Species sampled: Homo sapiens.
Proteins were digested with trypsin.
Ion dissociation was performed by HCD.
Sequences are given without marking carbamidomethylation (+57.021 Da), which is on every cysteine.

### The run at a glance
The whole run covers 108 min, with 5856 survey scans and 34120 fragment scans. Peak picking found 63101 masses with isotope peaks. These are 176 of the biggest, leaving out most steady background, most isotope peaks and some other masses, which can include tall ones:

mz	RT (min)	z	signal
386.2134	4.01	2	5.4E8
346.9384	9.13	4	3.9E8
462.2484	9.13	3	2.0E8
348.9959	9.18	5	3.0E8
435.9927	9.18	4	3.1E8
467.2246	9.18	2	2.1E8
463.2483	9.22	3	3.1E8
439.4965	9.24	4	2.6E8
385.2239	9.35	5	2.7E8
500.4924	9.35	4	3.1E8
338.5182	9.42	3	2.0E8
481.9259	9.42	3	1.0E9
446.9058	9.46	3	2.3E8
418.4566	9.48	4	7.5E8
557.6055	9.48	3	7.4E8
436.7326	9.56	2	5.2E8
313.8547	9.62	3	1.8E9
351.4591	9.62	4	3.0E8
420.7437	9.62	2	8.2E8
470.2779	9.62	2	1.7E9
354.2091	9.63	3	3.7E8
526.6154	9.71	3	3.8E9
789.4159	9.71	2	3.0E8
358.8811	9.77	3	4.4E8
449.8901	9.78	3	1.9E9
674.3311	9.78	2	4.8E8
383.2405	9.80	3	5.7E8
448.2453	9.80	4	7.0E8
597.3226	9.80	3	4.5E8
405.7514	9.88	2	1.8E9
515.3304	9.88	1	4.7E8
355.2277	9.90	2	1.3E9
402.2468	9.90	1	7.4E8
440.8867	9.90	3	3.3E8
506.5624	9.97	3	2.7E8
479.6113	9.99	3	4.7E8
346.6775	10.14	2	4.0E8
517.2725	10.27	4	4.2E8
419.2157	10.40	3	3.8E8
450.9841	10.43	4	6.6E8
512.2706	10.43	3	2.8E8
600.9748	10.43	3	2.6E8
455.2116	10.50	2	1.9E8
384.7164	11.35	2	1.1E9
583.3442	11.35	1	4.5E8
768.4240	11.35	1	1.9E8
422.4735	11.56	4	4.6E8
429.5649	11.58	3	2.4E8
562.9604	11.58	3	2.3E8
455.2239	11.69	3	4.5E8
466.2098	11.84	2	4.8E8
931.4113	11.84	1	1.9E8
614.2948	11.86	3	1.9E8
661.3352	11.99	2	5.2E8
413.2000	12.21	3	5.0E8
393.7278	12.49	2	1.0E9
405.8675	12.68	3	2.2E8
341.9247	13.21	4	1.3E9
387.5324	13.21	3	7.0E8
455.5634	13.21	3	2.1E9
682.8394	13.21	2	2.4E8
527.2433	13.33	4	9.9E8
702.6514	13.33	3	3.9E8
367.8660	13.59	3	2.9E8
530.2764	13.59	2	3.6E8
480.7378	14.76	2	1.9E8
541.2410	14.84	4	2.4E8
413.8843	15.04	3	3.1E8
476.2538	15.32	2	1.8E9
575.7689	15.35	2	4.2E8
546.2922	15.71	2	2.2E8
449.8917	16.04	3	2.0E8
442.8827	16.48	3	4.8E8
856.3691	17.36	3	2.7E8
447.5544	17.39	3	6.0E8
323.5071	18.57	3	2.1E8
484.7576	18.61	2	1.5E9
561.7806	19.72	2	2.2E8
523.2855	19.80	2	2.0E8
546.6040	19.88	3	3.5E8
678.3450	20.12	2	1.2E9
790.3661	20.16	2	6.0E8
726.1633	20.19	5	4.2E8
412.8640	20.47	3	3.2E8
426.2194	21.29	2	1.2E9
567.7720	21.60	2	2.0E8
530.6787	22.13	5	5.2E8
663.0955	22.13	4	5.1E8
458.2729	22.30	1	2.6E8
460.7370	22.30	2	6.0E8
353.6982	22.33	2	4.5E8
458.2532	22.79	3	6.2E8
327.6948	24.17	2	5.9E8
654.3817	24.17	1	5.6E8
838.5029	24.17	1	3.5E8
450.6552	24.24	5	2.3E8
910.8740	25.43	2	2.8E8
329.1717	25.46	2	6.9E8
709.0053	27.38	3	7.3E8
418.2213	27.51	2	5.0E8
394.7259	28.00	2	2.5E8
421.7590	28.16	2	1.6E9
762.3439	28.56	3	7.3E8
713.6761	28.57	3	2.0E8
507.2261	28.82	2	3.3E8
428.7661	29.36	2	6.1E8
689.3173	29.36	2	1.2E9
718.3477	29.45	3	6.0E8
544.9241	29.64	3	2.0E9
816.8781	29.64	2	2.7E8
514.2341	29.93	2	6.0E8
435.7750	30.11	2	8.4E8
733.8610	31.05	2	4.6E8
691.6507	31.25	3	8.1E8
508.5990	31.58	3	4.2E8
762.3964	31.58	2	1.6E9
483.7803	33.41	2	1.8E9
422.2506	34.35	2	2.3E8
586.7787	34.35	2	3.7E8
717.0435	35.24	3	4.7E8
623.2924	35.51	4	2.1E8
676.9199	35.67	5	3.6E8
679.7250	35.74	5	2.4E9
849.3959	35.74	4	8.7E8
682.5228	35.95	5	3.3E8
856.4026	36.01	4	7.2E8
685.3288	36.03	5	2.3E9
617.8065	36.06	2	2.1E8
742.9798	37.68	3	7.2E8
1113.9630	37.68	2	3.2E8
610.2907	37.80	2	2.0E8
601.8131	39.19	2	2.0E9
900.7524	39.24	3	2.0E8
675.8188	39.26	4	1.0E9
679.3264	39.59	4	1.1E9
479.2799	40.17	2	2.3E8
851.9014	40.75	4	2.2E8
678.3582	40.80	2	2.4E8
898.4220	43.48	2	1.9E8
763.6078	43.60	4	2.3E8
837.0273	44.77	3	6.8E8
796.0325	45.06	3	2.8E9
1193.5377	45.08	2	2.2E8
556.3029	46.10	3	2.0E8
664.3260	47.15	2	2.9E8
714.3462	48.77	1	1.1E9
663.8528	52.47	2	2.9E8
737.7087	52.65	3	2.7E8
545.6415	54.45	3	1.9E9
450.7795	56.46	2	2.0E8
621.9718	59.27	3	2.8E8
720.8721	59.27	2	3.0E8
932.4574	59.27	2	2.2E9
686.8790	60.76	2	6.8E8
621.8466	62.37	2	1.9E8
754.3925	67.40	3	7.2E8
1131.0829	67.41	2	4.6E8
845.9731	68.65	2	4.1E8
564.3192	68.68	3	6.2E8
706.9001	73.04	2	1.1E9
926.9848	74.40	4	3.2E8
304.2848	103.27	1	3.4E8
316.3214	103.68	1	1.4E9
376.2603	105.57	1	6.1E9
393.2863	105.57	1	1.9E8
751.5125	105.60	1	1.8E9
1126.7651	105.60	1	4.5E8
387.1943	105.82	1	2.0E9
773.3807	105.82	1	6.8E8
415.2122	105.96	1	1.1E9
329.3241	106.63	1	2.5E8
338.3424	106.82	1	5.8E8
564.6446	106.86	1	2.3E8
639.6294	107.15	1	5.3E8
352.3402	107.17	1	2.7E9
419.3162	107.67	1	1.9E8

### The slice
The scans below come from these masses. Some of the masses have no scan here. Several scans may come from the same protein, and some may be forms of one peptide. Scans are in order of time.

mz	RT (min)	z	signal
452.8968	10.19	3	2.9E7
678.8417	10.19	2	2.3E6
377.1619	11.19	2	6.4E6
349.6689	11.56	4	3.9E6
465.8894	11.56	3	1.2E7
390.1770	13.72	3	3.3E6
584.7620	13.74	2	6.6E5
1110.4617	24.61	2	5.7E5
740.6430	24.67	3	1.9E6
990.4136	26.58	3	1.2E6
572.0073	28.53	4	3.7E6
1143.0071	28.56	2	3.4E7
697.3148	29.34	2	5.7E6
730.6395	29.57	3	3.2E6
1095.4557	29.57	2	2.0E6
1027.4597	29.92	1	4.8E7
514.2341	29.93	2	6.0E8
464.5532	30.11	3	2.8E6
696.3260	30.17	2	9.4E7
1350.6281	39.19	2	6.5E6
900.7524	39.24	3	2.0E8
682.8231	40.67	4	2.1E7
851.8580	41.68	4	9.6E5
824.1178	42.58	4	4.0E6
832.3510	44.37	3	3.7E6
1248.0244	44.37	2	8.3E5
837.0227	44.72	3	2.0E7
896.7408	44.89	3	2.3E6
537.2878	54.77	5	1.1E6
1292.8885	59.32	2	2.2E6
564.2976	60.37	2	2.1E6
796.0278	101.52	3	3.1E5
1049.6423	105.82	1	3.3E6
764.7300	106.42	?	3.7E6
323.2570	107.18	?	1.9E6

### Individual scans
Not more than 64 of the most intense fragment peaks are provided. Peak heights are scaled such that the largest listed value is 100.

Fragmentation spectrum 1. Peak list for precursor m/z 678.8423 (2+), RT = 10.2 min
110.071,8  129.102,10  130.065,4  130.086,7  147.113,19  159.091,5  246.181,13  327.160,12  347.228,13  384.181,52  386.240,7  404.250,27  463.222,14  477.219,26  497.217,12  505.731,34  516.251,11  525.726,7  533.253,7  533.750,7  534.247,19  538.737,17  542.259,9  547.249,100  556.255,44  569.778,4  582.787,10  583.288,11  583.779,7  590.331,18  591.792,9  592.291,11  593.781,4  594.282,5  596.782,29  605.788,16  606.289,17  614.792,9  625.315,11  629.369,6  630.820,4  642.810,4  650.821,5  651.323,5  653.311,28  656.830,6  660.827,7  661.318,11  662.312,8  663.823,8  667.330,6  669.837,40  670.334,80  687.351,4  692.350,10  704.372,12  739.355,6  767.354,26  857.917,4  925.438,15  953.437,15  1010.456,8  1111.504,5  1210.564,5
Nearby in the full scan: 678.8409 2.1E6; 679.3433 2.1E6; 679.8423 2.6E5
Fragment matches: y1 (147.113), y2 (246.181), y3 (347.228), y4 (404.250), y5 (590.331), y6 (704.372), y12++ (593.781), b6 (516.251), b7 (653.311), b7++ (327.160), b8 (767.354), b8++ (384.181), b9 (953.437), b9++ (477.219), b10 (1010.456), b10++ (505.731), b11 (1111.504), b11++ (556.255), b12 (1210.564), b12++ (605.788), y1-H2O (129.102), y1-NH3 (130.086), y4-H2O (386.240), y6-NH3 (687.351), b10-NH3++ (497.217), b11-H2O++ (547.249), b12-H2O++ (596.782), a7 (625.315), a8 (739.355), a9 (925.438), p-H2O++ (669.837), p-NH3++ (670.334), imm H (110.071), imm W (159.091), y12++ 13C (594.282), b12++ 13C (606.289)
Sequence: R(+14.02)GGSGSHNWGTVK 99%
Source protein: SERPINE1 mRNA-binding protein 1 (SERBP1, Q8NC51)

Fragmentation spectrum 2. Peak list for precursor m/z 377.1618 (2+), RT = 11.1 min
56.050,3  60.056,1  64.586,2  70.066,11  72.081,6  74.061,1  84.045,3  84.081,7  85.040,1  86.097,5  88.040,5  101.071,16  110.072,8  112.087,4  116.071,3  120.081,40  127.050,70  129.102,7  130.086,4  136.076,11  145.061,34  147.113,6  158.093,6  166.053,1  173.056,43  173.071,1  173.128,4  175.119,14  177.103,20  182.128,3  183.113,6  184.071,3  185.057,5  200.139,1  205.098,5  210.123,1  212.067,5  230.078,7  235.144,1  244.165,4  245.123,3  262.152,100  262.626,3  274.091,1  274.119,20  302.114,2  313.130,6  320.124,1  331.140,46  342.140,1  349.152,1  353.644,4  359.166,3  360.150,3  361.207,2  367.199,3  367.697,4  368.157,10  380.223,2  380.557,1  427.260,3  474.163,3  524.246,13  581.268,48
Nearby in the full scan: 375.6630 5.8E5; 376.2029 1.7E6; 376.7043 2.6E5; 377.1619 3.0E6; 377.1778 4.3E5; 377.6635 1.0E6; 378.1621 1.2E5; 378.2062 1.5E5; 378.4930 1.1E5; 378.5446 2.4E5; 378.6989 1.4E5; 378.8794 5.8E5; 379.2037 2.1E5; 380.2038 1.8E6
Fragment matches: y1 (175.119), y2 (262.152), y4 (524.246), y4++ (262.626), y5 (581.268), b2 (173.056), b3 (230.078), y1-NH3 (158.093), y2-NH3 (245.123), y3-H2O (359.166), y3-NH3 (360.150), b3-H2O (212.067), b5-H2O (474.163), a2 (145.061), p-H2O++ (368.157), GF-CO internal (177.103), GF internal (205.098), DGF internal (320.124), imm D (88.040), imm R-NH3 (112.087), imm F (120.081)
Sequence: GDGFDSR 70%
Source protein: SERPINE1 mRNA-binding protein 1 (SERBP1, Q8NC51), if the peptide is right

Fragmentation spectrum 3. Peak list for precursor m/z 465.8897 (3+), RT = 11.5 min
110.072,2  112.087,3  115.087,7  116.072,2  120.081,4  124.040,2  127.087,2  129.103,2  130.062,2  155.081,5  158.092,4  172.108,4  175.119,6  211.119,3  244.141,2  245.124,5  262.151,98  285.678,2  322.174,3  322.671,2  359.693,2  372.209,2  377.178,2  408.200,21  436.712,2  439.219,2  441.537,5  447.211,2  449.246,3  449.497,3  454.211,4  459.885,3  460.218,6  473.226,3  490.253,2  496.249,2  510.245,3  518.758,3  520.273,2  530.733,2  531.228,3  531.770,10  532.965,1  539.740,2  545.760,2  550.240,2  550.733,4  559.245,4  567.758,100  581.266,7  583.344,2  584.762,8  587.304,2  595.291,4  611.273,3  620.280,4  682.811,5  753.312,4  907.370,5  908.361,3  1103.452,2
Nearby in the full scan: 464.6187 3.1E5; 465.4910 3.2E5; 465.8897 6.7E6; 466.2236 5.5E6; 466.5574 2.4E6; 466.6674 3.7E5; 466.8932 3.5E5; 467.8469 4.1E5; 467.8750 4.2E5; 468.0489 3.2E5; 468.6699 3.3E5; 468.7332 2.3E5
Fragment matches: y1 (175.119), y2 (262.151), y3 (377.178), y5 (581.266), y7 (753.312), y11++ (584.762), b5 (473.226), b6++ (322.174), b8++ (408.200), b9++ (436.712), b10++ (510.245), b11++ (567.758), b12++ (611.273), y1-NH3 (158.092), y2-H2O (244.141), y2-NH3 (245.124), b2-NH3 (211.119), b11-NH3++ (559.245), p-H2O+++ (459.885), p-NH3+++ (460.218), imm R-NH3 (112.087), imm F (120.081)
Sequence: GR(+14.02)GMGR(+14.02)GDGFDSR 90%
Source protein: SERPINE1 mRNA-binding protein 1 (SERBP1, Q8NC51)

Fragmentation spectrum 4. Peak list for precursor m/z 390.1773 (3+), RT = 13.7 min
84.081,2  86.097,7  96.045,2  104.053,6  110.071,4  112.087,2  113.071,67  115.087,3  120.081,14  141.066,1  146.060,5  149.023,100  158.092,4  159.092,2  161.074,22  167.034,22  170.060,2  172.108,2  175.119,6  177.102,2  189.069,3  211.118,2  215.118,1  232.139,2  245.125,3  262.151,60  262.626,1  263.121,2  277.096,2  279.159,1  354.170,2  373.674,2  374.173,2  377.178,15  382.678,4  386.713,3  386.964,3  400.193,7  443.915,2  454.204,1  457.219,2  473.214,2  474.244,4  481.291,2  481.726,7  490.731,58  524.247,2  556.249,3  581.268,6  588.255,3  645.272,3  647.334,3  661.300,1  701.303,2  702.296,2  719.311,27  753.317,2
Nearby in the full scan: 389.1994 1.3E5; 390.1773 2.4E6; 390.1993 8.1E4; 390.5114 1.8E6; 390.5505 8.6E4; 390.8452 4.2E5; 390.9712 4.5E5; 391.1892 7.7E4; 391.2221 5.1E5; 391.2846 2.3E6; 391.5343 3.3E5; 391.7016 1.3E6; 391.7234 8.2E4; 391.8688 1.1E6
Against scan 3, this peptide measures about 227.14 Da lighter. Shared peaks include that scan's y1, y2, y3, y5 and y7.
Fragment matches: y1 (175.119), y2 (262.151), y3 (377.178), y4 (524.247), y4++ (262.626), y5 (581.268), y7 (753.317), y9++ (490.731), y10++ (556.249), b2 (189.069), b6 (588.255), b7 (645.272), y1-NH3 (158.092), y2-NH3 (245.125), y9-H2O++ (481.726), a2 (161.074), GR(+14.02)GD internal (400.193), imm M (104.053), imm R-NH3 (112.087), imm F (120.081)
Sequence: GMGR(+14.02)GDGFDSR 99%
Source protein: SERPINE1 mRNA-binding protein 1 (SERBP1, Q8NC51)

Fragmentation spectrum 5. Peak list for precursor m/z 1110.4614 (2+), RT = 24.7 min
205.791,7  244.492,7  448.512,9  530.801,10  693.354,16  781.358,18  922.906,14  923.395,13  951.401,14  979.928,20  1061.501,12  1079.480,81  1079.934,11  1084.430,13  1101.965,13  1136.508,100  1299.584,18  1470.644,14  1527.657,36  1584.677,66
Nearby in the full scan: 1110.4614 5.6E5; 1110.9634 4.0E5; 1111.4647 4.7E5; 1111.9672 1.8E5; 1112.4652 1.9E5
Fragment matches: y9 (781.358), y13 (1079.480), y14 (1136.508), y15 (1299.584), y17 (1470.644), y18 (1527.657), y19 (1584.677), y21++ (922.906), y22++ (951.401), y23++ (979.928), b11 (1084.430), p-NH3++ (1101.965)
Sequence: NM(+15.99)GGPYGGGNYGPGGSGGSGGYGGR(+14.02) 90%
Source protein: Heterogeneous nuclear ribonucleoproteins A2/B1 (HNRNPA2B1, P22626)

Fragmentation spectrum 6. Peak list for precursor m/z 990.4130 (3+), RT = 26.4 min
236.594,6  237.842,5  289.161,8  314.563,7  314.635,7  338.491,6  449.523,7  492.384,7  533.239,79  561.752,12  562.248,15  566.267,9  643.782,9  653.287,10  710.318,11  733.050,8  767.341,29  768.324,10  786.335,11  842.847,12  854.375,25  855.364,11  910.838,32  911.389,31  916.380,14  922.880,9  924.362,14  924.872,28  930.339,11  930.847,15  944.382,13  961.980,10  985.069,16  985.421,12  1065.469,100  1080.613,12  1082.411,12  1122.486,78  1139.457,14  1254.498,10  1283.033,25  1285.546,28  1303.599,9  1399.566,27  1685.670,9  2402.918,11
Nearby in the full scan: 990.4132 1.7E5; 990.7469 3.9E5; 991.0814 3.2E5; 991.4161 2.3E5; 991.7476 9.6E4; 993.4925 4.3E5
Fragment matches: y3 (289.161), y6 (566.267), y8 (710.318), y9 (767.341), y10 (854.375), y11 (911.389), y13 (1065.469), y13++ (533.239), y14 (1122.486), y14++ (561.752), y15 (1285.546), b11 (1082.411), b12 (1139.457), b14 (1399.566), b18++ (842.847), b19++ (924.362), b20-NH3++ (944.382)
Sequence: SGN(+0.98)FGGSRNM(+15.99)GGPYGGGNYGPGGSGGSGGYGGR 45%; or SGNFGGSRN(+0.98)M(+15.99)GGPYGGGNYGPGGSGGSGGYGGR 30%
The site of the modification is ambiguous.
Source protein: Heterogeneous nuclear ribonucleoproteins A2/B1 (HNRNPA2B1, P22626), if the peptide is right

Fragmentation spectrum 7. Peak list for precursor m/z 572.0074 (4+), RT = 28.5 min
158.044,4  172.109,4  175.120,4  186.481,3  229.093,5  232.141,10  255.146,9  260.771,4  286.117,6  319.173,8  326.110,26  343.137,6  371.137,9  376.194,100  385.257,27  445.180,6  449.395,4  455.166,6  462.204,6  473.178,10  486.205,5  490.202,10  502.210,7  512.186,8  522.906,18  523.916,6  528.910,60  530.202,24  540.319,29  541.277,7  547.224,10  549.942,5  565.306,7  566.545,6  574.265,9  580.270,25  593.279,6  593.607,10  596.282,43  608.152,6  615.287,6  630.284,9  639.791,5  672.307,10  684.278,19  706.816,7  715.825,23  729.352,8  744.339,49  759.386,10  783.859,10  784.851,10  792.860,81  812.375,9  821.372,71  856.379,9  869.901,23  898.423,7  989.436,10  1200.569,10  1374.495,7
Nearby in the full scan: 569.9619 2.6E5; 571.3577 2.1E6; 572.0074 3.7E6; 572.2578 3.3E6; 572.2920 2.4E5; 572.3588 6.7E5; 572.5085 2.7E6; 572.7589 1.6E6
Fragment matches: y1 (175.120), y2 (232.141), y3 (319.173), y4 (376.194), y6 (596.282), y12++ (615.287), y13++ (672.307), y16++ (792.860), y16+++ (528.910), y17++ (821.372), y18++ (869.901), y18+++ (580.270), y19++ (898.423), b4 (229.093), b5 (343.137), b6 (490.202), b7 (547.224), b16++ (715.825), b17++ (744.339), y16-H2O++ (783.859), y17-H2O++ (812.375), b5-NH3 (326.110), b6-NH3 (473.178), b7-NH3 (530.202), b9-NH3 (684.278), b16-H2O++ (706.816), GGGN internal (286.117)
Sequence: GGGGNFGPGPGSNFR(+14.02)GGSDGYGSGR 99%
Source protein: Heterogeneous nuclear ribonucleoproteins A2/B1 (HNRNPA2B1, P22626)

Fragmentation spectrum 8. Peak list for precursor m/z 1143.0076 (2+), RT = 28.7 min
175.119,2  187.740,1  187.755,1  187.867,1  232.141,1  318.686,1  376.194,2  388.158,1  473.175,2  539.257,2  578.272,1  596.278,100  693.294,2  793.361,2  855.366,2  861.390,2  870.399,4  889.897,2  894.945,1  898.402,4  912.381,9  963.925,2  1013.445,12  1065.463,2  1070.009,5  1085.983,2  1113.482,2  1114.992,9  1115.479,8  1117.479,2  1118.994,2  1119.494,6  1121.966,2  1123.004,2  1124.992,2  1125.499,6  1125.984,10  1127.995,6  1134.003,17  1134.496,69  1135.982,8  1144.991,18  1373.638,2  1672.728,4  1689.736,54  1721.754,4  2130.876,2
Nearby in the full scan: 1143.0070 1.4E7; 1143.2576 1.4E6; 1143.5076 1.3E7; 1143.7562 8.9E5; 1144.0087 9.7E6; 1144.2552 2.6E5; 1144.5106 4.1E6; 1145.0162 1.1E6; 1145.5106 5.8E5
The same neutral mass as scan 7, at another charge and at about the same time. The peaks in common include scan 7's y1, y2, y4, y6 and y19++.
Fragment matches: y1 (175.119), y2 (232.141), y4 (376.194), y5 (539.257), y6 (596.278), y10 (912.381), y19++ (898.402), y23++ (1085.983), b11 (855.366), b15 (1373.638), b19 (1689.736), y6-H2O (578.272), y7-H2O (693.294), y11-NH3 (1065.463), y18-NH3 (1721.754), y18-NH3++ (861.390), y19-NH3++ (889.897), b6-NH3 (473.175), p-H2O++ (1134.003), p-NH3++ (1134.496)
Sequence: GGGGNFGPGPGSNFR(+14.02)GGSDGYGSGR 90%
Source protein: Heterogeneous nuclear ribonucleoproteins A2/B1 (HNRNPA2B1, P22626)

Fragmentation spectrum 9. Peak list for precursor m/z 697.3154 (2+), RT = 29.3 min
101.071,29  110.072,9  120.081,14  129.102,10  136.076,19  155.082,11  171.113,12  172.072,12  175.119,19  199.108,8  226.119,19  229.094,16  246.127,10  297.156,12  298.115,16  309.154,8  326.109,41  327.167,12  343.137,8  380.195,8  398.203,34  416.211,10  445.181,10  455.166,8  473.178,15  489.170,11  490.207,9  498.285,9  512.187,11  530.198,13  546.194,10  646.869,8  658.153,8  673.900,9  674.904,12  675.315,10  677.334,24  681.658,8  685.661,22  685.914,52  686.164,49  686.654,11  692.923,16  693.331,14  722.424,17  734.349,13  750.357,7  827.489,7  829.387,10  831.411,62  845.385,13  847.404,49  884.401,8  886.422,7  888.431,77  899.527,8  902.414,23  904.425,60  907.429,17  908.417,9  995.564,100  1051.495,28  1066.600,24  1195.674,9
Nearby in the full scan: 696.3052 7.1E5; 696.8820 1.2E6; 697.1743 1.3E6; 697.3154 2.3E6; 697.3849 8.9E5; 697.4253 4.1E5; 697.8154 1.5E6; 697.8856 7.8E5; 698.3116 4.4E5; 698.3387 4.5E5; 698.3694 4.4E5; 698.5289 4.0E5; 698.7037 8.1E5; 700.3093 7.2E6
Compared with scan 7, the neutral mass is about 891.38 Da lighter. Shared peaks include that scan's b4, b5, b6 and y1.
Fragment matches: y1 (175.119), y6 (693.331), y7 (750.357), y8 (847.404), y9 (904.425), y10 (1051.495), b3 (172.072), b4 (229.094), b5 (343.137), b6 (490.207), y6-H2O (675.315), y8-H2O (829.387), y9-H2O (886.422), b5-NH3 (326.109), b6-NH3 (473.178), b7-NH3 (530.198), imm F (120.081)
Sequence: GGGGNFGPGP(+15.99)GSNFR 50%; or GGGGNFGP(+15.99)GPGSNFR 15%
The site of the modification is ambiguous.
Source protein: Heterogeneous nuclear ribonucleoproteins A2/B1 (HNRNPA2B1, P22626), if the peptide is right

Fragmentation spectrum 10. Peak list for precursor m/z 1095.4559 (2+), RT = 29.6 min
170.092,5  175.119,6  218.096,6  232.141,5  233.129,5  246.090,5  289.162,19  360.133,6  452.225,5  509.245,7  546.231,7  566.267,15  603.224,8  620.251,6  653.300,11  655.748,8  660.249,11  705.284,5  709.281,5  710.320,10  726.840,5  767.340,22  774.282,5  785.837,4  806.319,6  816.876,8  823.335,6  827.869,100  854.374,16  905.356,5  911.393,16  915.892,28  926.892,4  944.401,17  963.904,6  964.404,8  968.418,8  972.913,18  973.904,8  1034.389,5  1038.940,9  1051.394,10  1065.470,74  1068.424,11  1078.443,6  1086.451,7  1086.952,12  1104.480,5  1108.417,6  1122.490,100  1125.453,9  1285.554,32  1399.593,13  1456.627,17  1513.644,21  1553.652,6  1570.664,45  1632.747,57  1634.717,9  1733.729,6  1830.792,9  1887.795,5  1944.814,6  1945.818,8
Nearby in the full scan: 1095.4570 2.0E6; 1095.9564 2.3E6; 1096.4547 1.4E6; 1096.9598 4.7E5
Fragment matches: y1 (175.119), y2 (232.141), y3 (289.162), y4 (452.225), y5 (509.245), y6 (566.267), y7 (653.300), y8 (710.320), y9 (767.340), y10 (854.374), y11 (911.393), y12 (968.418), y13 (1065.470), y14 (1122.490), y15 (1285.554), y16 (1399.593), y17 (1456.627), y18 (1513.644), y19 (1570.664), y19++ (785.837), y20 (1733.729), y21 (1830.792), y21++ (915.892), y22 (1887.795), y22++ (944.401), y23 (1944.814), y23++ (972.913), b2 (246.090), b4 (360.133), b6 (620.251), b10 (905.356), b11 (1068.424), y14-H2O (1104.480), y23-H2O++ (963.904), y23-NH3++ (964.404), b6-NH3 (603.224), b7-NH3 (660.249), b9-NH3 (774.282), b11-NH3 (1051.394), b12-NH3 (1108.417), a2 (218.096), p-H2O++ (1086.451), p-NH3++ (1086.952), PYGGGN internal (546.231), y23 13C (1945.818)
Sequence: NMGGPYGGGNYGPGGSGGSGGYGGR 99%
Source protein: Heterogeneous nuclear ribonucleoproteins A2/B1 (HNRNPA2B1, P22626)

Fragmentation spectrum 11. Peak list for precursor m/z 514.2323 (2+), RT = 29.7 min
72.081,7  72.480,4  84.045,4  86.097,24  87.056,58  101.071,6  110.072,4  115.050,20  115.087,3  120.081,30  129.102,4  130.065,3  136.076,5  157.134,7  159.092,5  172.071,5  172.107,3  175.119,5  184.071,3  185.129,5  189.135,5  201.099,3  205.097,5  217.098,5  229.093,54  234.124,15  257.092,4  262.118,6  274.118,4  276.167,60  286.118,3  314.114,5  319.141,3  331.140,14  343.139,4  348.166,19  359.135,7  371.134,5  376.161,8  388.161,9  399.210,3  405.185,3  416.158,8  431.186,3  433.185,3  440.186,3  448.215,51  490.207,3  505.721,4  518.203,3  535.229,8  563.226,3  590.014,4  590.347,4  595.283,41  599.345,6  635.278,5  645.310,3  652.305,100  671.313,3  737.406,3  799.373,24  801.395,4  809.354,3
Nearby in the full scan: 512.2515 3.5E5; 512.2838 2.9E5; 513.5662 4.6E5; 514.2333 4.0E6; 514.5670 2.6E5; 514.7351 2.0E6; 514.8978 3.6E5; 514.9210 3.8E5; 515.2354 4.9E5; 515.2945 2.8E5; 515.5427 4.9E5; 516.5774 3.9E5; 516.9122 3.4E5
Fragment matches: y1 (189.135), y2 (276.167), y4 (448.215), y5 (595.283), y6 (652.305), y7 (799.373), b2 (115.050), b3 (229.093), b4 (376.161), b5 (433.185), y1-NH3 (172.107), y4-NH3 (431.186), y6-NH3 (635.278), b4-NH3 (359.135), b5-NH3 (416.158), b6-NH3 (563.226), a2 (87.056), a3 (201.099), a4 (348.166), p-NH3++ (505.721), GN internal (172.071), FG internal (205.097), NF-CO internal (234.124), NF internal (262.118), GNF internal (319.141), imm F (120.081)
Sequence: GGNFGFGDSR(+14.02) 99%
Source protein: Heterogeneous nuclear ribonucleoproteins A2/B1 (HNRNPA2B1, P22626)

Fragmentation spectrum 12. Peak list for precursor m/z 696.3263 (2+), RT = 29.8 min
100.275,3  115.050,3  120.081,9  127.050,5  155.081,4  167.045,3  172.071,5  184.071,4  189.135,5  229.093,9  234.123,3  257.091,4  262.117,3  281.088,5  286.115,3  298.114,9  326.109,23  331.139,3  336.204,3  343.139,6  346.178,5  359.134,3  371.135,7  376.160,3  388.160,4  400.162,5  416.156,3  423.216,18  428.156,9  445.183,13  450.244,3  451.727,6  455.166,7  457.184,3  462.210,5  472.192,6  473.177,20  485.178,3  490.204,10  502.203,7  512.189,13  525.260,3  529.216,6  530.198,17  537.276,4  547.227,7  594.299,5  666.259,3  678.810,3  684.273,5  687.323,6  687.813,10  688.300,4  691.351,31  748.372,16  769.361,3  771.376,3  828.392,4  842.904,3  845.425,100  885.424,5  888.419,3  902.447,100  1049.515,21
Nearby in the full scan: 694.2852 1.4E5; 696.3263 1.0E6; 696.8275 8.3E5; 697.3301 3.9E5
Compared with scan 7, the neutral mass is about 893.36 Da lighter. Recurring here: that scan's b4, b5, b6 and b7. Shifted by that mass, divided by the ion's charge: scan 7's y18++ to 423.216 (y8++ here).
Fragment matches: y1 (189.135), y2 (336.204), y3 (450.244), y4 (537.276), y5 (594.299), y6 (691.351), y7 (748.372), y8 (845.425), y8++ (423.216), y9 (902.447), y9++ (451.727), y10 (1049.515), y10++ (525.260), b2 (115.050), b3 (172.071), b4 (229.093), b5 (343.139), b6 (490.204), b7 (547.227), y8-NH3 (828.392), y9-NH3 (885.424), b5-NH3 (326.109), b6-H2O (472.192), b6-NH3 (473.177), b7-H2O (529.216), b7-NH3 (530.198), b9-NH3 (684.273), a6 (462.210), p-H2O++ (687.323), p-NH3++ (687.813), GP internal (155.081), NF-CO internal (234.123), NF internal (262.117), GGGN internal (286.115), GGNF internal (376.160), imm F (120.081)
Sequence: GGGGNFGPGPGSNFR(+14.02) 99%
Source protein: Heterogeneous nuclear ribonucleoproteins A2/B1 (HNRNPA2B1, P22626)

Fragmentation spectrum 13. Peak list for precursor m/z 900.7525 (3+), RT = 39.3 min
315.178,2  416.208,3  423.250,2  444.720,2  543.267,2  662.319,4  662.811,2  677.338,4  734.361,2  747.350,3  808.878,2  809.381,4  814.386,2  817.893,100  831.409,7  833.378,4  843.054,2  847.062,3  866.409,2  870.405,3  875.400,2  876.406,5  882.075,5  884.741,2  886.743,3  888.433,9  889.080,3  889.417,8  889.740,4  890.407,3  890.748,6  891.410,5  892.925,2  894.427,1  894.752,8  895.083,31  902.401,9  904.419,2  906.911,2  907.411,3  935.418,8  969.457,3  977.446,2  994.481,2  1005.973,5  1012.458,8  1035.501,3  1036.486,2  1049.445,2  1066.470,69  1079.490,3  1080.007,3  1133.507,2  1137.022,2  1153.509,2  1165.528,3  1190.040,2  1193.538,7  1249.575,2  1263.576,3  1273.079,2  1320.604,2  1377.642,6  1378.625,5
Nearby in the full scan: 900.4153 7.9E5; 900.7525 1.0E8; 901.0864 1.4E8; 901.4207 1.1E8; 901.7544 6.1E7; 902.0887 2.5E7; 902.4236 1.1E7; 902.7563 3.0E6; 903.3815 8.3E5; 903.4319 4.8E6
Fragment matches: y6 (677.338), y7 (734.361), y8 (831.409), y8++ (416.208), y9 (888.433), y9++ (444.720), y10 (1035.501), y13 (1263.576), y14 (1320.604), y15 (1377.642), y17++ (817.893), y18++ (875.400), y20++ (977.446), y21++ (1005.973), y22++ (1079.490), y25++ (1193.538), b3 (315.178), b6 (543.267), b8 (747.350), b9 (894.427), b11 (1066.470), b12 (1153.509), b13++ (662.319), b18++ (833.378), b19++ (906.911), b20++ (935.418), b22++ (1012.458), b26++ (1190.040), y8-NH3 (814.386), y9-H2O (870.405), y17-H2O++ (808.878), y17-NH3++ (809.381), y18-H2O++ (866.409), b9-H2O (876.406), b11-NH3 (1049.445), p-H2O+++ (894.752), p-NH3+++ (895.083), b19++ 13C (907.411)
Sequence: SGR(+14.02)GGNFGFGDSR(+14.02)GGGGNFGPGPGSNFR 85%
Source protein: Heterogeneous nuclear ribonucleoproteins A2/B1 (HNRNPA2B1, P22626)

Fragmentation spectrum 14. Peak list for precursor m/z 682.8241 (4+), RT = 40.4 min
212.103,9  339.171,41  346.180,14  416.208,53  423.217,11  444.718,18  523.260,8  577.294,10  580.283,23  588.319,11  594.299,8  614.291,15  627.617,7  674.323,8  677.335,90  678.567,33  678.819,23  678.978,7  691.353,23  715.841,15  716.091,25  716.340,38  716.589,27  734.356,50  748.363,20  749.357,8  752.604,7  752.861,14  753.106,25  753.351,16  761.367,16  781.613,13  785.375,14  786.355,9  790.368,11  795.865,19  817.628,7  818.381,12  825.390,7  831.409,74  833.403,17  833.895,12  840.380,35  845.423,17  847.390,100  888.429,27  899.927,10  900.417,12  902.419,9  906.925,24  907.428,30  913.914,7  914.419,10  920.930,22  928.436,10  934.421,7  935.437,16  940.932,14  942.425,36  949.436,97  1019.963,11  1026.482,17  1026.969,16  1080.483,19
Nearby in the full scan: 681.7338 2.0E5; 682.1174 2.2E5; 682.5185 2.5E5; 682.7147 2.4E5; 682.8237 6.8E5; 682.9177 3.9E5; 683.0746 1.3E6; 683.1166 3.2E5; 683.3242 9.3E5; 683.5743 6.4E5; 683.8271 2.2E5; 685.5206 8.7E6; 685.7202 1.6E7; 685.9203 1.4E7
Fragment matches: y4 (523.260), y5 (580.283), y6 (677.335), y6++ (339.171), y7 (734.356), y8 (831.409), y8++ (416.208), y9 (888.429), y9++ (444.718), b8 (761.367), b11 (1080.483), b17++ (790.368), b18++ (847.390), b19++ (920.930), b19+++ (614.291), b20++ (949.436), b22++ (1026.482), y7-H2O (716.340), b16-H2O++ (752.861), b16-NH3++ (753.351), b20-NH3++ (940.932), p-NH3++++ (678.567), GPG internal (212.103), p-NH3++++ 13C (678.819)
Sequence: SGR(+28.03)GGNFGFGDSR(+28.03)GGGGNFGPGPGSNFR 35%
Source protein: Heterogeneous nuclear ribonucleoproteins A2/B1 (HNRNPA2B1, P22626), if the peptide is right

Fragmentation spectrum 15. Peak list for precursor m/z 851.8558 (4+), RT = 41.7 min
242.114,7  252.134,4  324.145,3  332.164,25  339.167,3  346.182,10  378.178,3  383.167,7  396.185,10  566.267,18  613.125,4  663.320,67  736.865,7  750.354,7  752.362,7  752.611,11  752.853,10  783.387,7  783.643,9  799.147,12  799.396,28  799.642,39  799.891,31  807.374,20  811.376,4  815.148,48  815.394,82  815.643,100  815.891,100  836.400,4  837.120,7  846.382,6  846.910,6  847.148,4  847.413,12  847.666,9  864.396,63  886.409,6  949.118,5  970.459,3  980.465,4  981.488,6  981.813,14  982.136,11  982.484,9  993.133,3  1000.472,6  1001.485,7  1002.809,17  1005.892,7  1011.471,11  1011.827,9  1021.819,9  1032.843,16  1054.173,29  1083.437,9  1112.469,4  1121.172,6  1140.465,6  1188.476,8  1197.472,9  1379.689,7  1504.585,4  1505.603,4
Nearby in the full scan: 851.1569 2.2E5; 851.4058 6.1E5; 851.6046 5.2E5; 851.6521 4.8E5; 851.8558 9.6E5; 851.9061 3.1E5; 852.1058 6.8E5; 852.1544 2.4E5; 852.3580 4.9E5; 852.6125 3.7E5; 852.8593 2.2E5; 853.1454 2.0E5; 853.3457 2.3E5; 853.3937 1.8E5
Fragment matches: y4 (346.182), y6 (566.267), y7 (663.320), y7++ (332.164), y8 (750.354), y9 (807.374), y10 (864.396), y11 (1011.471), b24++ (1083.437), b27++ (1197.472), y10-H2O (846.382), b27-H2O++ (1188.476), GSP internal (242.114)
Sequence: GGSDGYGSGRGFGDGYNGYGGGP(+15.99)GGGNFGGSPGYGGGR 25%
Source protein: Heterogeneous nuclear ribonucleoproteins A2/B1 (HNRNPA2B1, P22626), if the peptide is right

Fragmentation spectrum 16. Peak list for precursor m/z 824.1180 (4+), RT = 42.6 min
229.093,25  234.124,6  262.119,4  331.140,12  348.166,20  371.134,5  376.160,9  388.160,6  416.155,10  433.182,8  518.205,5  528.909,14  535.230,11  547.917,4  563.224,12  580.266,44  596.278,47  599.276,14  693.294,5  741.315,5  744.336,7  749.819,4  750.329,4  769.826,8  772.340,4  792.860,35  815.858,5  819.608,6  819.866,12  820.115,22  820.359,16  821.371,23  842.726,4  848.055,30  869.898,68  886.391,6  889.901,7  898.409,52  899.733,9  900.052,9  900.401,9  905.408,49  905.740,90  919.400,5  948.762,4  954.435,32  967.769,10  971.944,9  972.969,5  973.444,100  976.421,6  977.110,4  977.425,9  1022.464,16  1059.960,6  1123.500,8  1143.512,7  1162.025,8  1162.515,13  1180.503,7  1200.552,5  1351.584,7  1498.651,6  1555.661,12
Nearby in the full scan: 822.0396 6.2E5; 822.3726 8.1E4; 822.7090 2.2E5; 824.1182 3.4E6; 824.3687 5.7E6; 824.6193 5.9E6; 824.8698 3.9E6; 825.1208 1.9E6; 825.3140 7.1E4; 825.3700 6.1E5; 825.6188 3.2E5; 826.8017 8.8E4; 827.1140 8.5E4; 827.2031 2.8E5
Fragment matches: y6 (596.278), y15++ (744.336), y16++ (792.860), y16+++ (528.909), y17++ (821.371), y17+++ (547.917), y18++ (869.898), y18+++ (580.266), y19++ (898.409), y19+++ (599.276), y20++ (971.944), y27+++ (848.055), y28+++ (886.391), y29+++ (905.408), y30+++ (954.435), y32+++ (1022.464), b3 (229.093), b4 (376.160), b5 (433.182), b12 (1123.500), b13 (1180.503), b15 (1351.584), b16 (1498.651), b16++ (749.819), b17 (1555.661), b29+++ (900.052), b31+++ (973.444), y7-H2O (693.294), y19-NH3++ (889.901), b5-NH3 (416.155), b6-NH3 (563.224), b13-H2O (1162.515), b16-NH3++ (741.315), b17-NH3++ (769.826), a4 (348.166), p-H2O++++ (819.608), p-NH3++++ (819.866), NF-CO internal (234.124), NF internal (262.119), p-NH3++++ 13C (820.115), p-NH3++++ 13C2 (820.359), y29+++ 13C (905.740)
Sequence: GGNFGFGDSR(+14.02)GGGGNFGPGPGSNFR(+14.02)GGSDGYGSGR 35%
Source protein: Heterogeneous nuclear ribonucleoproteins A2/B1 (HNRNPA2B1, P22626), if the peptide is right

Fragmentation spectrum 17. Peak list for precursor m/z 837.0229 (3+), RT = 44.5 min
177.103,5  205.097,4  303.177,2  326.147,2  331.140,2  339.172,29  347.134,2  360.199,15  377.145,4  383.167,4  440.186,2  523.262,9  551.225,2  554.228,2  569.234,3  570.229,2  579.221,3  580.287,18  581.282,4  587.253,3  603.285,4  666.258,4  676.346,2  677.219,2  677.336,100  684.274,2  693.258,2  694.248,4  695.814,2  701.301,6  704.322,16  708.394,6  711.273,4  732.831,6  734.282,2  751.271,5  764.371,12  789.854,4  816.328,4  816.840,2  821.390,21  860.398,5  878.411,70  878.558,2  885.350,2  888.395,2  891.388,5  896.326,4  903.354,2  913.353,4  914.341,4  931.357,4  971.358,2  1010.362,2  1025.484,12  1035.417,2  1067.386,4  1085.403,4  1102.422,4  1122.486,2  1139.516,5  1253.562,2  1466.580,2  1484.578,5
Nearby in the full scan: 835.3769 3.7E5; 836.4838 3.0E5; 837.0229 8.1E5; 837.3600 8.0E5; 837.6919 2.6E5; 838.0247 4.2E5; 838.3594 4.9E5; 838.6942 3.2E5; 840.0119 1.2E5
Fragment matches: y3 (303.177), y4 (360.199), y5 (523.262), y6 (580.287), y7 (677.336), y7++ (339.172), y8 (764.371), y9 (821.390), y10 (878.411), y11 (1025.484), y12 (1139.516), y14 (1253.562), y16++ (704.322), y17++ (732.831), y19++ (789.854), b2 (205.097), b4 (377.145), b7 (711.273), b9 (931.357), b12 (1102.422), b17 (1484.578), y10-H2O (860.398), y12-NH3 (1122.486), y16-NH3++ (695.814), y21-NH3++ (891.388), b6-H2O (579.221), b7-H2O (693.258), b7-NH3 (694.248), b8-NH3 (751.271), b9-H2O (913.353), b10-NH3 (971.358), b12-NH3 (1085.403), b17-H2O (1466.580), a2 (177.103), PGGGN internal (383.167)
Sequence: GFGDGYNGYGGGPGGGNFGGSPGYGGGR(+14.02) 99%
Source protein: Heterogeneous nuclear ribonucleoproteins A2/B1 (HNRNPA2B1, P22626)

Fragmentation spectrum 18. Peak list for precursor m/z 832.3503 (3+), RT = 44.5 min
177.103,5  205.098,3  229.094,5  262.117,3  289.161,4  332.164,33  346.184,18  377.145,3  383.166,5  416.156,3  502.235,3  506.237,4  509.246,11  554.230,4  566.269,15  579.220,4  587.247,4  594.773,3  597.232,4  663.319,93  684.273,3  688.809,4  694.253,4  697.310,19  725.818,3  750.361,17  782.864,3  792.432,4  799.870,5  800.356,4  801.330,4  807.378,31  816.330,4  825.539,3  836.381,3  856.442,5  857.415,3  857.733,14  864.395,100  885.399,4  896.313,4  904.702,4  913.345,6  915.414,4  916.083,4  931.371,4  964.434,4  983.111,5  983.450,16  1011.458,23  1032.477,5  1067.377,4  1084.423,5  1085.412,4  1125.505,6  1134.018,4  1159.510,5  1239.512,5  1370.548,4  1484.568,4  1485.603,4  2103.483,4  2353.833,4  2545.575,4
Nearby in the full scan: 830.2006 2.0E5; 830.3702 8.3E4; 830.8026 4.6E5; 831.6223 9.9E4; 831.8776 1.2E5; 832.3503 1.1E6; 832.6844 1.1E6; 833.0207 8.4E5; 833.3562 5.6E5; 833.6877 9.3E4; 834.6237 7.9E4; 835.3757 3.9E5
Relative to scan 17, this peptide measures about 14.02 Da lighter. Recurring here: that scan's b2, b4, b9 and b17. Moved by the same mass: scan 17's y3 to 289.161, y4 to 346.184, y5 to 509.246, y6 to 566.269, y7 to 663.319.
Fragment matches: y3 (289.161), y4 (346.184), y5 (509.246), y6 (566.269), y7 (663.319), y7++ (332.164), y8 (750.361), y9 (807.378), y10 (864.395), y11 (1011.458), y11++ (506.237), y12 (1125.505), y16++ (697.310), y17++ (725.818), y19++ (782.864), b2 (205.098), b3 (262.117), b4 (377.145), b6 (597.232), b9 (931.371), b16 (1370.548), b17 (1484.568), y16-NH3++ (688.809), b5-H2O (416.156), b6-H2O (579.220), b7-NH3 (694.253), b9-H2O (913.345), b12-H2O (1084.423), b12-NH3 (1085.412), a2 (177.103), GGN internal (229.094), PGGGN internal (383.166)
Sequence: GFGDGYNGYGGGPGGGNFGGSPGYGGGR 99%
Source protein: Heterogeneous nuclear ribonucleoproteins A2/B1 (HNRNPA2B1, P22626)

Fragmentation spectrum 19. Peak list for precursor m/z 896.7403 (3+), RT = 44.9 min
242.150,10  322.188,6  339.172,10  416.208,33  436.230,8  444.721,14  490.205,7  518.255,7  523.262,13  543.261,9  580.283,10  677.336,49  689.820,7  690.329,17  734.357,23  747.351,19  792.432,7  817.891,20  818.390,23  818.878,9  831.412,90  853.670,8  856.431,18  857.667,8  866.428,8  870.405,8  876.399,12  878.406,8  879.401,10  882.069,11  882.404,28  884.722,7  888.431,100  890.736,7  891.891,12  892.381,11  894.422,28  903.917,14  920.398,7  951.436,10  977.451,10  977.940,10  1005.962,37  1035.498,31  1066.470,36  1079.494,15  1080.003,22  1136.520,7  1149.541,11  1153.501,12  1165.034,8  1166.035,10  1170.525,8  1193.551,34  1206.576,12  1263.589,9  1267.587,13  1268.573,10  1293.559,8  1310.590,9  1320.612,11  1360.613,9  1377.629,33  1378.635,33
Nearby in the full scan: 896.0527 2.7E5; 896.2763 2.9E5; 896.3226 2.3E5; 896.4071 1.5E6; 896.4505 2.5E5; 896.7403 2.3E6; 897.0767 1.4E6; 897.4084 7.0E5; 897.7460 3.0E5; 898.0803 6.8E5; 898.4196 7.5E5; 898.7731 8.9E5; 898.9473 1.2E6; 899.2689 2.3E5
Fragment matches: no ion series assigned
Sequence: no confident match

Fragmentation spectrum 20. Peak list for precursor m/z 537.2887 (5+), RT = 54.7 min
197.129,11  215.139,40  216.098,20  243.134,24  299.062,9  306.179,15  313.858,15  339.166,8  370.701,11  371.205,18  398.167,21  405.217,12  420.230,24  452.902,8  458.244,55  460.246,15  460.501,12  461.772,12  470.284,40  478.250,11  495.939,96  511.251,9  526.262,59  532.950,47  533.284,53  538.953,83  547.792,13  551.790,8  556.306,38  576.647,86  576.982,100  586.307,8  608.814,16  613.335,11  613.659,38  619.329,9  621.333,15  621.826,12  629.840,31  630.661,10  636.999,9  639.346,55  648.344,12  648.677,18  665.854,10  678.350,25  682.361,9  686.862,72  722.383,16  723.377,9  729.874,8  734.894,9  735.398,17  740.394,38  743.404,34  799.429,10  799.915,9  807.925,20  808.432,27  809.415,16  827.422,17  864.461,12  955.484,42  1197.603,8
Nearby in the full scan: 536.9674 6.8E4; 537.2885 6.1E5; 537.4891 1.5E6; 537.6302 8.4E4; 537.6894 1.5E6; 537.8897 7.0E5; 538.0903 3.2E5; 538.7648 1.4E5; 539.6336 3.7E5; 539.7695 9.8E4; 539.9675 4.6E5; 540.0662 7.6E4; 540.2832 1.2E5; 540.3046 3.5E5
Fragment matches: y9++ (470.284), y9+++ (313.858), y11++ (556.306), y11+++ (371.205), y12++ (629.840), y12+++ (420.230), y13++ (686.862), y13+++ (458.244), y14++ (743.404), y14+++ (495.939), y15++ (807.925), y15+++ (538.953), y16++ (864.461), y16+++ (576.647), y17+++ (619.329), y18+++ (648.344), b5 (526.262), b6 (639.346), b7 (740.394), b7++ (370.701), b8 (827.422), b9 (955.484), b9++ (478.250), b11 (1197.603), y5-NH3++ (243.134), y9-NH3++ (461.772), y11-NH3++ (547.792), y13-NH3++ (678.350), y14-NH3++ (734.894), b6-H2O (621.333), b7-H2O (722.383), b8-H2O (809.415), a8 (799.429), IT-H2O internal (197.129), IT internal (215.139), SQ internal (216.098), PAND internal (398.167), PANDI internal (511.251), y16+++ 13C (576.982), y18+++ 13C (648.677), y15++ 13C (808.432)
Sequence: KPANDITSQLEINFGDLGR(+14.02)PGRGGR 40%; or KPANDITSQLEINFGDLGRPGR(+14.02)GGR 40%
The site of the modification is ambiguous.
Source protein: SERPINE1 mRNA-binding protein 1 (SERBP1, Q8NC51)

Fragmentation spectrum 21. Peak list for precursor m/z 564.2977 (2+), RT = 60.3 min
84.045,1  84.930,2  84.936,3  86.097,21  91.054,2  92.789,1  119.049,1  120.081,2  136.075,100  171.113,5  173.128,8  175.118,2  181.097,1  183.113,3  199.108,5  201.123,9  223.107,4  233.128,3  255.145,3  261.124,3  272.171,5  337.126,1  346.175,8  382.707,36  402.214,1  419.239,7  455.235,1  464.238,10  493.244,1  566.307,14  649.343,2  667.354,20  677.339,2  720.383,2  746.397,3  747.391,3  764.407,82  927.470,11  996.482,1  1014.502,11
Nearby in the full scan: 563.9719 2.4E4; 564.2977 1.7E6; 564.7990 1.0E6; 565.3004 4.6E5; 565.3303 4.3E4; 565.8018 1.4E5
Fragment matches: y1 (175.118), y2 (272.171), y3 (419.239), y4 (566.307), y5 (667.354), y6 (764.407), y6++ (382.707), y7 (927.470), y7++ (464.238), y8 (1014.502), b2 (201.123), y2-NH3 (255.145), y3-NH3 (402.214), y5-H2O (649.343), y6-H2O (746.397), y7-H2O++ (455.235), y8-H2O (996.482), b2-H2O (183.113), b3-H2O (346.175), a2 (173.128), PT-CO internal (171.113), PT-H2O internal (181.097), PT internal (199.108), YP-CO internal (233.128), YP internal (261.124), PTFF internal (493.244), imm L/I (86.097), imm F (120.081), imm Y (136.075)
Sequence: LSYPTFFPR 99%
Source protein: Helicase-like transcription factor (HLTF, Q14527)

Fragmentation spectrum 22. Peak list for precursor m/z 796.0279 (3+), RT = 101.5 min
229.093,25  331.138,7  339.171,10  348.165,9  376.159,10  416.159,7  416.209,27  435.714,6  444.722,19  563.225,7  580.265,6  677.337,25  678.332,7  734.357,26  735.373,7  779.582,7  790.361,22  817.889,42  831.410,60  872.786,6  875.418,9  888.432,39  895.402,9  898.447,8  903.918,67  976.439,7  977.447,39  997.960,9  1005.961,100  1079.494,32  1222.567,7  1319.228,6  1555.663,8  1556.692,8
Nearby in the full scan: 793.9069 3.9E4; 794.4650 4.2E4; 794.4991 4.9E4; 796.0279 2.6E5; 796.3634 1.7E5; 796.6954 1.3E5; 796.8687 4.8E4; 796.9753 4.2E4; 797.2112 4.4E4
Relative to scan 13, this peptide measures about 314.17 Da lighter. Shared peaks include that scan's y8++, y9, y9++, y17++, y18++, y20++, y21++ and y22++. Shifted by that mass: that scan's b6 to 229.093 (b3 here).
Fragment matches: y6 (677.337), y6++ (339.171), y7 (734.357), y8 (831.410), y8++ (416.209), y9 (888.432), y9++ (444.722), y17++ (817.889), y18++ (875.418), y20++ (977.447), y21++ (1005.961), y22++ (1079.494), b3 (229.093), b4 (376.159), b17 (1555.663), y9-H2O++ (435.714), b5-NH3 (416.159), b6-NH3 (563.225), a4 (348.165), p-NH3+++ (790.361)
Sequence: GGNFGFGDSR(+14.02)GGGGNFGPGPGSNFR 90%
Source protein: Heterogeneous nuclear ribonucleoproteins A2/B1 (HNRNPA2B1, P22626)

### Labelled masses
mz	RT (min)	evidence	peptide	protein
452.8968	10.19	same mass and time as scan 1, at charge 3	R(+14.02)GGSGSHNWGTVK	SERBP1
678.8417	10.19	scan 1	R(+14.02)GGSGSHNWGTVK	SERBP1
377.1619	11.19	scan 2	GDGFDSR (uncertain)	SERBP1, if the peptide is right
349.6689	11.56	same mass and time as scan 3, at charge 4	GR(+14.02)GMGR(+14.02)GDGFDSR	SERBP1
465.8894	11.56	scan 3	GR(+14.02)GMGR(+14.02)GDGFDSR	SERBP1
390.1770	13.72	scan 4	GMGR(+14.02)GDGFDSR	SERBP1
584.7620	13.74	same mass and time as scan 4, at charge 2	GMGR(+14.02)GDGFDSR	SERBP1
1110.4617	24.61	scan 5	NM(+15.99)GGPYGGGNYGPGGSGGSGGYGGR(+14.02)	HNRNPA2B1
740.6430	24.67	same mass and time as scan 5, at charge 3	NM(+15.99)GGPYGGGNYGPGGSGGSGGYGGR(+14.02)	HNRNPA2B1
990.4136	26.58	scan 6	SGN(+0.98)FGGSRNM(+15.99)GGPYGGGNYGPGGSGGSGGYGGR (only a guess)	HNRNPA2B1, if the peptide is right
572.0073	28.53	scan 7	GGGGNFGPGPGSNFR(+14.02)GGSDGYGSGR	HNRNPA2B1
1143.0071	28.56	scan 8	GGGGNFGPGPGSNFR(+14.02)GGSDGYGSGR	HNRNPA2B1
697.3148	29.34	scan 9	GGGGNFGPGP(+15.99)GSNFR (uncertain)	HNRNPA2B1, if the peptide is right
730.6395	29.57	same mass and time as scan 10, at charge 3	NMGGPYGGGNYGPGGSGGSGGYGGR	HNRNPA2B1
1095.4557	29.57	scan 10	NMGGPYGGGNYGPGGSGGSGGYGGR	HNRNPA2B1
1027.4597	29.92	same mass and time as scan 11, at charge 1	GGNFGFGDSR(+14.02)	HNRNPA2B1
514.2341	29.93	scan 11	GGNFGFGDSR(+14.02)	HNRNPA2B1
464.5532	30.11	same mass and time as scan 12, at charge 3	GGGGNFGPGPGSNFR(+14.02)	HNRNPA2B1
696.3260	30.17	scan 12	GGGGNFGPGPGSNFR(+14.02)	HNRNPA2B1
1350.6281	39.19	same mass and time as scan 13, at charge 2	SGR(+14.02)GGNFGFGDSR(+14.02)GGGGNFGPGPGSNFR	HNRNPA2B1
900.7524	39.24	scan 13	SGR(+14.02)GGNFGFGDSR(+14.02)GGGGNFGPGPGSNFR	HNRNPA2B1
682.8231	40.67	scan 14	SGR(+28.03)GGNFGFGDSR(+28.03)GGGGNFGPGPGSNFR (only a guess)	HNRNPA2B1, if the peptide is right
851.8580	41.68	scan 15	GGSDGYGSGRGFGDGYNGYGGGP(+15.99)GGGNFGGSPGYGGGR (only a guess)	HNRNPA2B1, if the peptide is right
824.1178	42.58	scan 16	GGNFGFGDSR(+14.02)GGGGNFGPGPGSNFR(+14.02)GGSDGYGSGR (only a guess)	HNRNPA2B1, if the peptide is right
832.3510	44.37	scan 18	GFGDGYNGYGGGPGGGNFGGSPGYGGGR	HNRNPA2B1
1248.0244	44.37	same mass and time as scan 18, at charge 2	GFGDGYNGYGGGPGGGNFGGSPGYGGGR	HNRNPA2B1
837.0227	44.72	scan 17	GFGDGYNGYGGGPGGGNFGGSPGYGGGR(+14.02)	HNRNPA2B1
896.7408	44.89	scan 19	unlabelled	-
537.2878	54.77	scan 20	KPANDITSQLEINFGDLGR(+14.02)PGRGGR (site uncertain)	SERBP1
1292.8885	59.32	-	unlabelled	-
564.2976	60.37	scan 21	LSYPTFFPR	HLTF
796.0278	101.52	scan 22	GGNFGFGDSR(+14.02)GGGGNFGPGPGSNFR	HNRNPA2B1
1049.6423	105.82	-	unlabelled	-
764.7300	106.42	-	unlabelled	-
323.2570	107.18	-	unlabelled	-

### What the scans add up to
- Scans 1, 3, 4 and 20: 4 peptides of SERPINE1 mRNA-binding protein 1 (SERBP1, Q8NC51). These scans cover residues 176-188, 216-228 and 346-370 of its 408 residues. Scan 2 may belong here too.
- Scans 5, 7, 8, 10, 11, 12, 13, 17, 18 and 22: 7 peptides of Heterogeneous nuclear ribonucleoproteins A2/B1 (HNRNPA2B1, P22626). These scans cover residues 201-266 and 326-350 of its 353 residues. Scans 6, 9, 14, 15 and 16 may belong here too.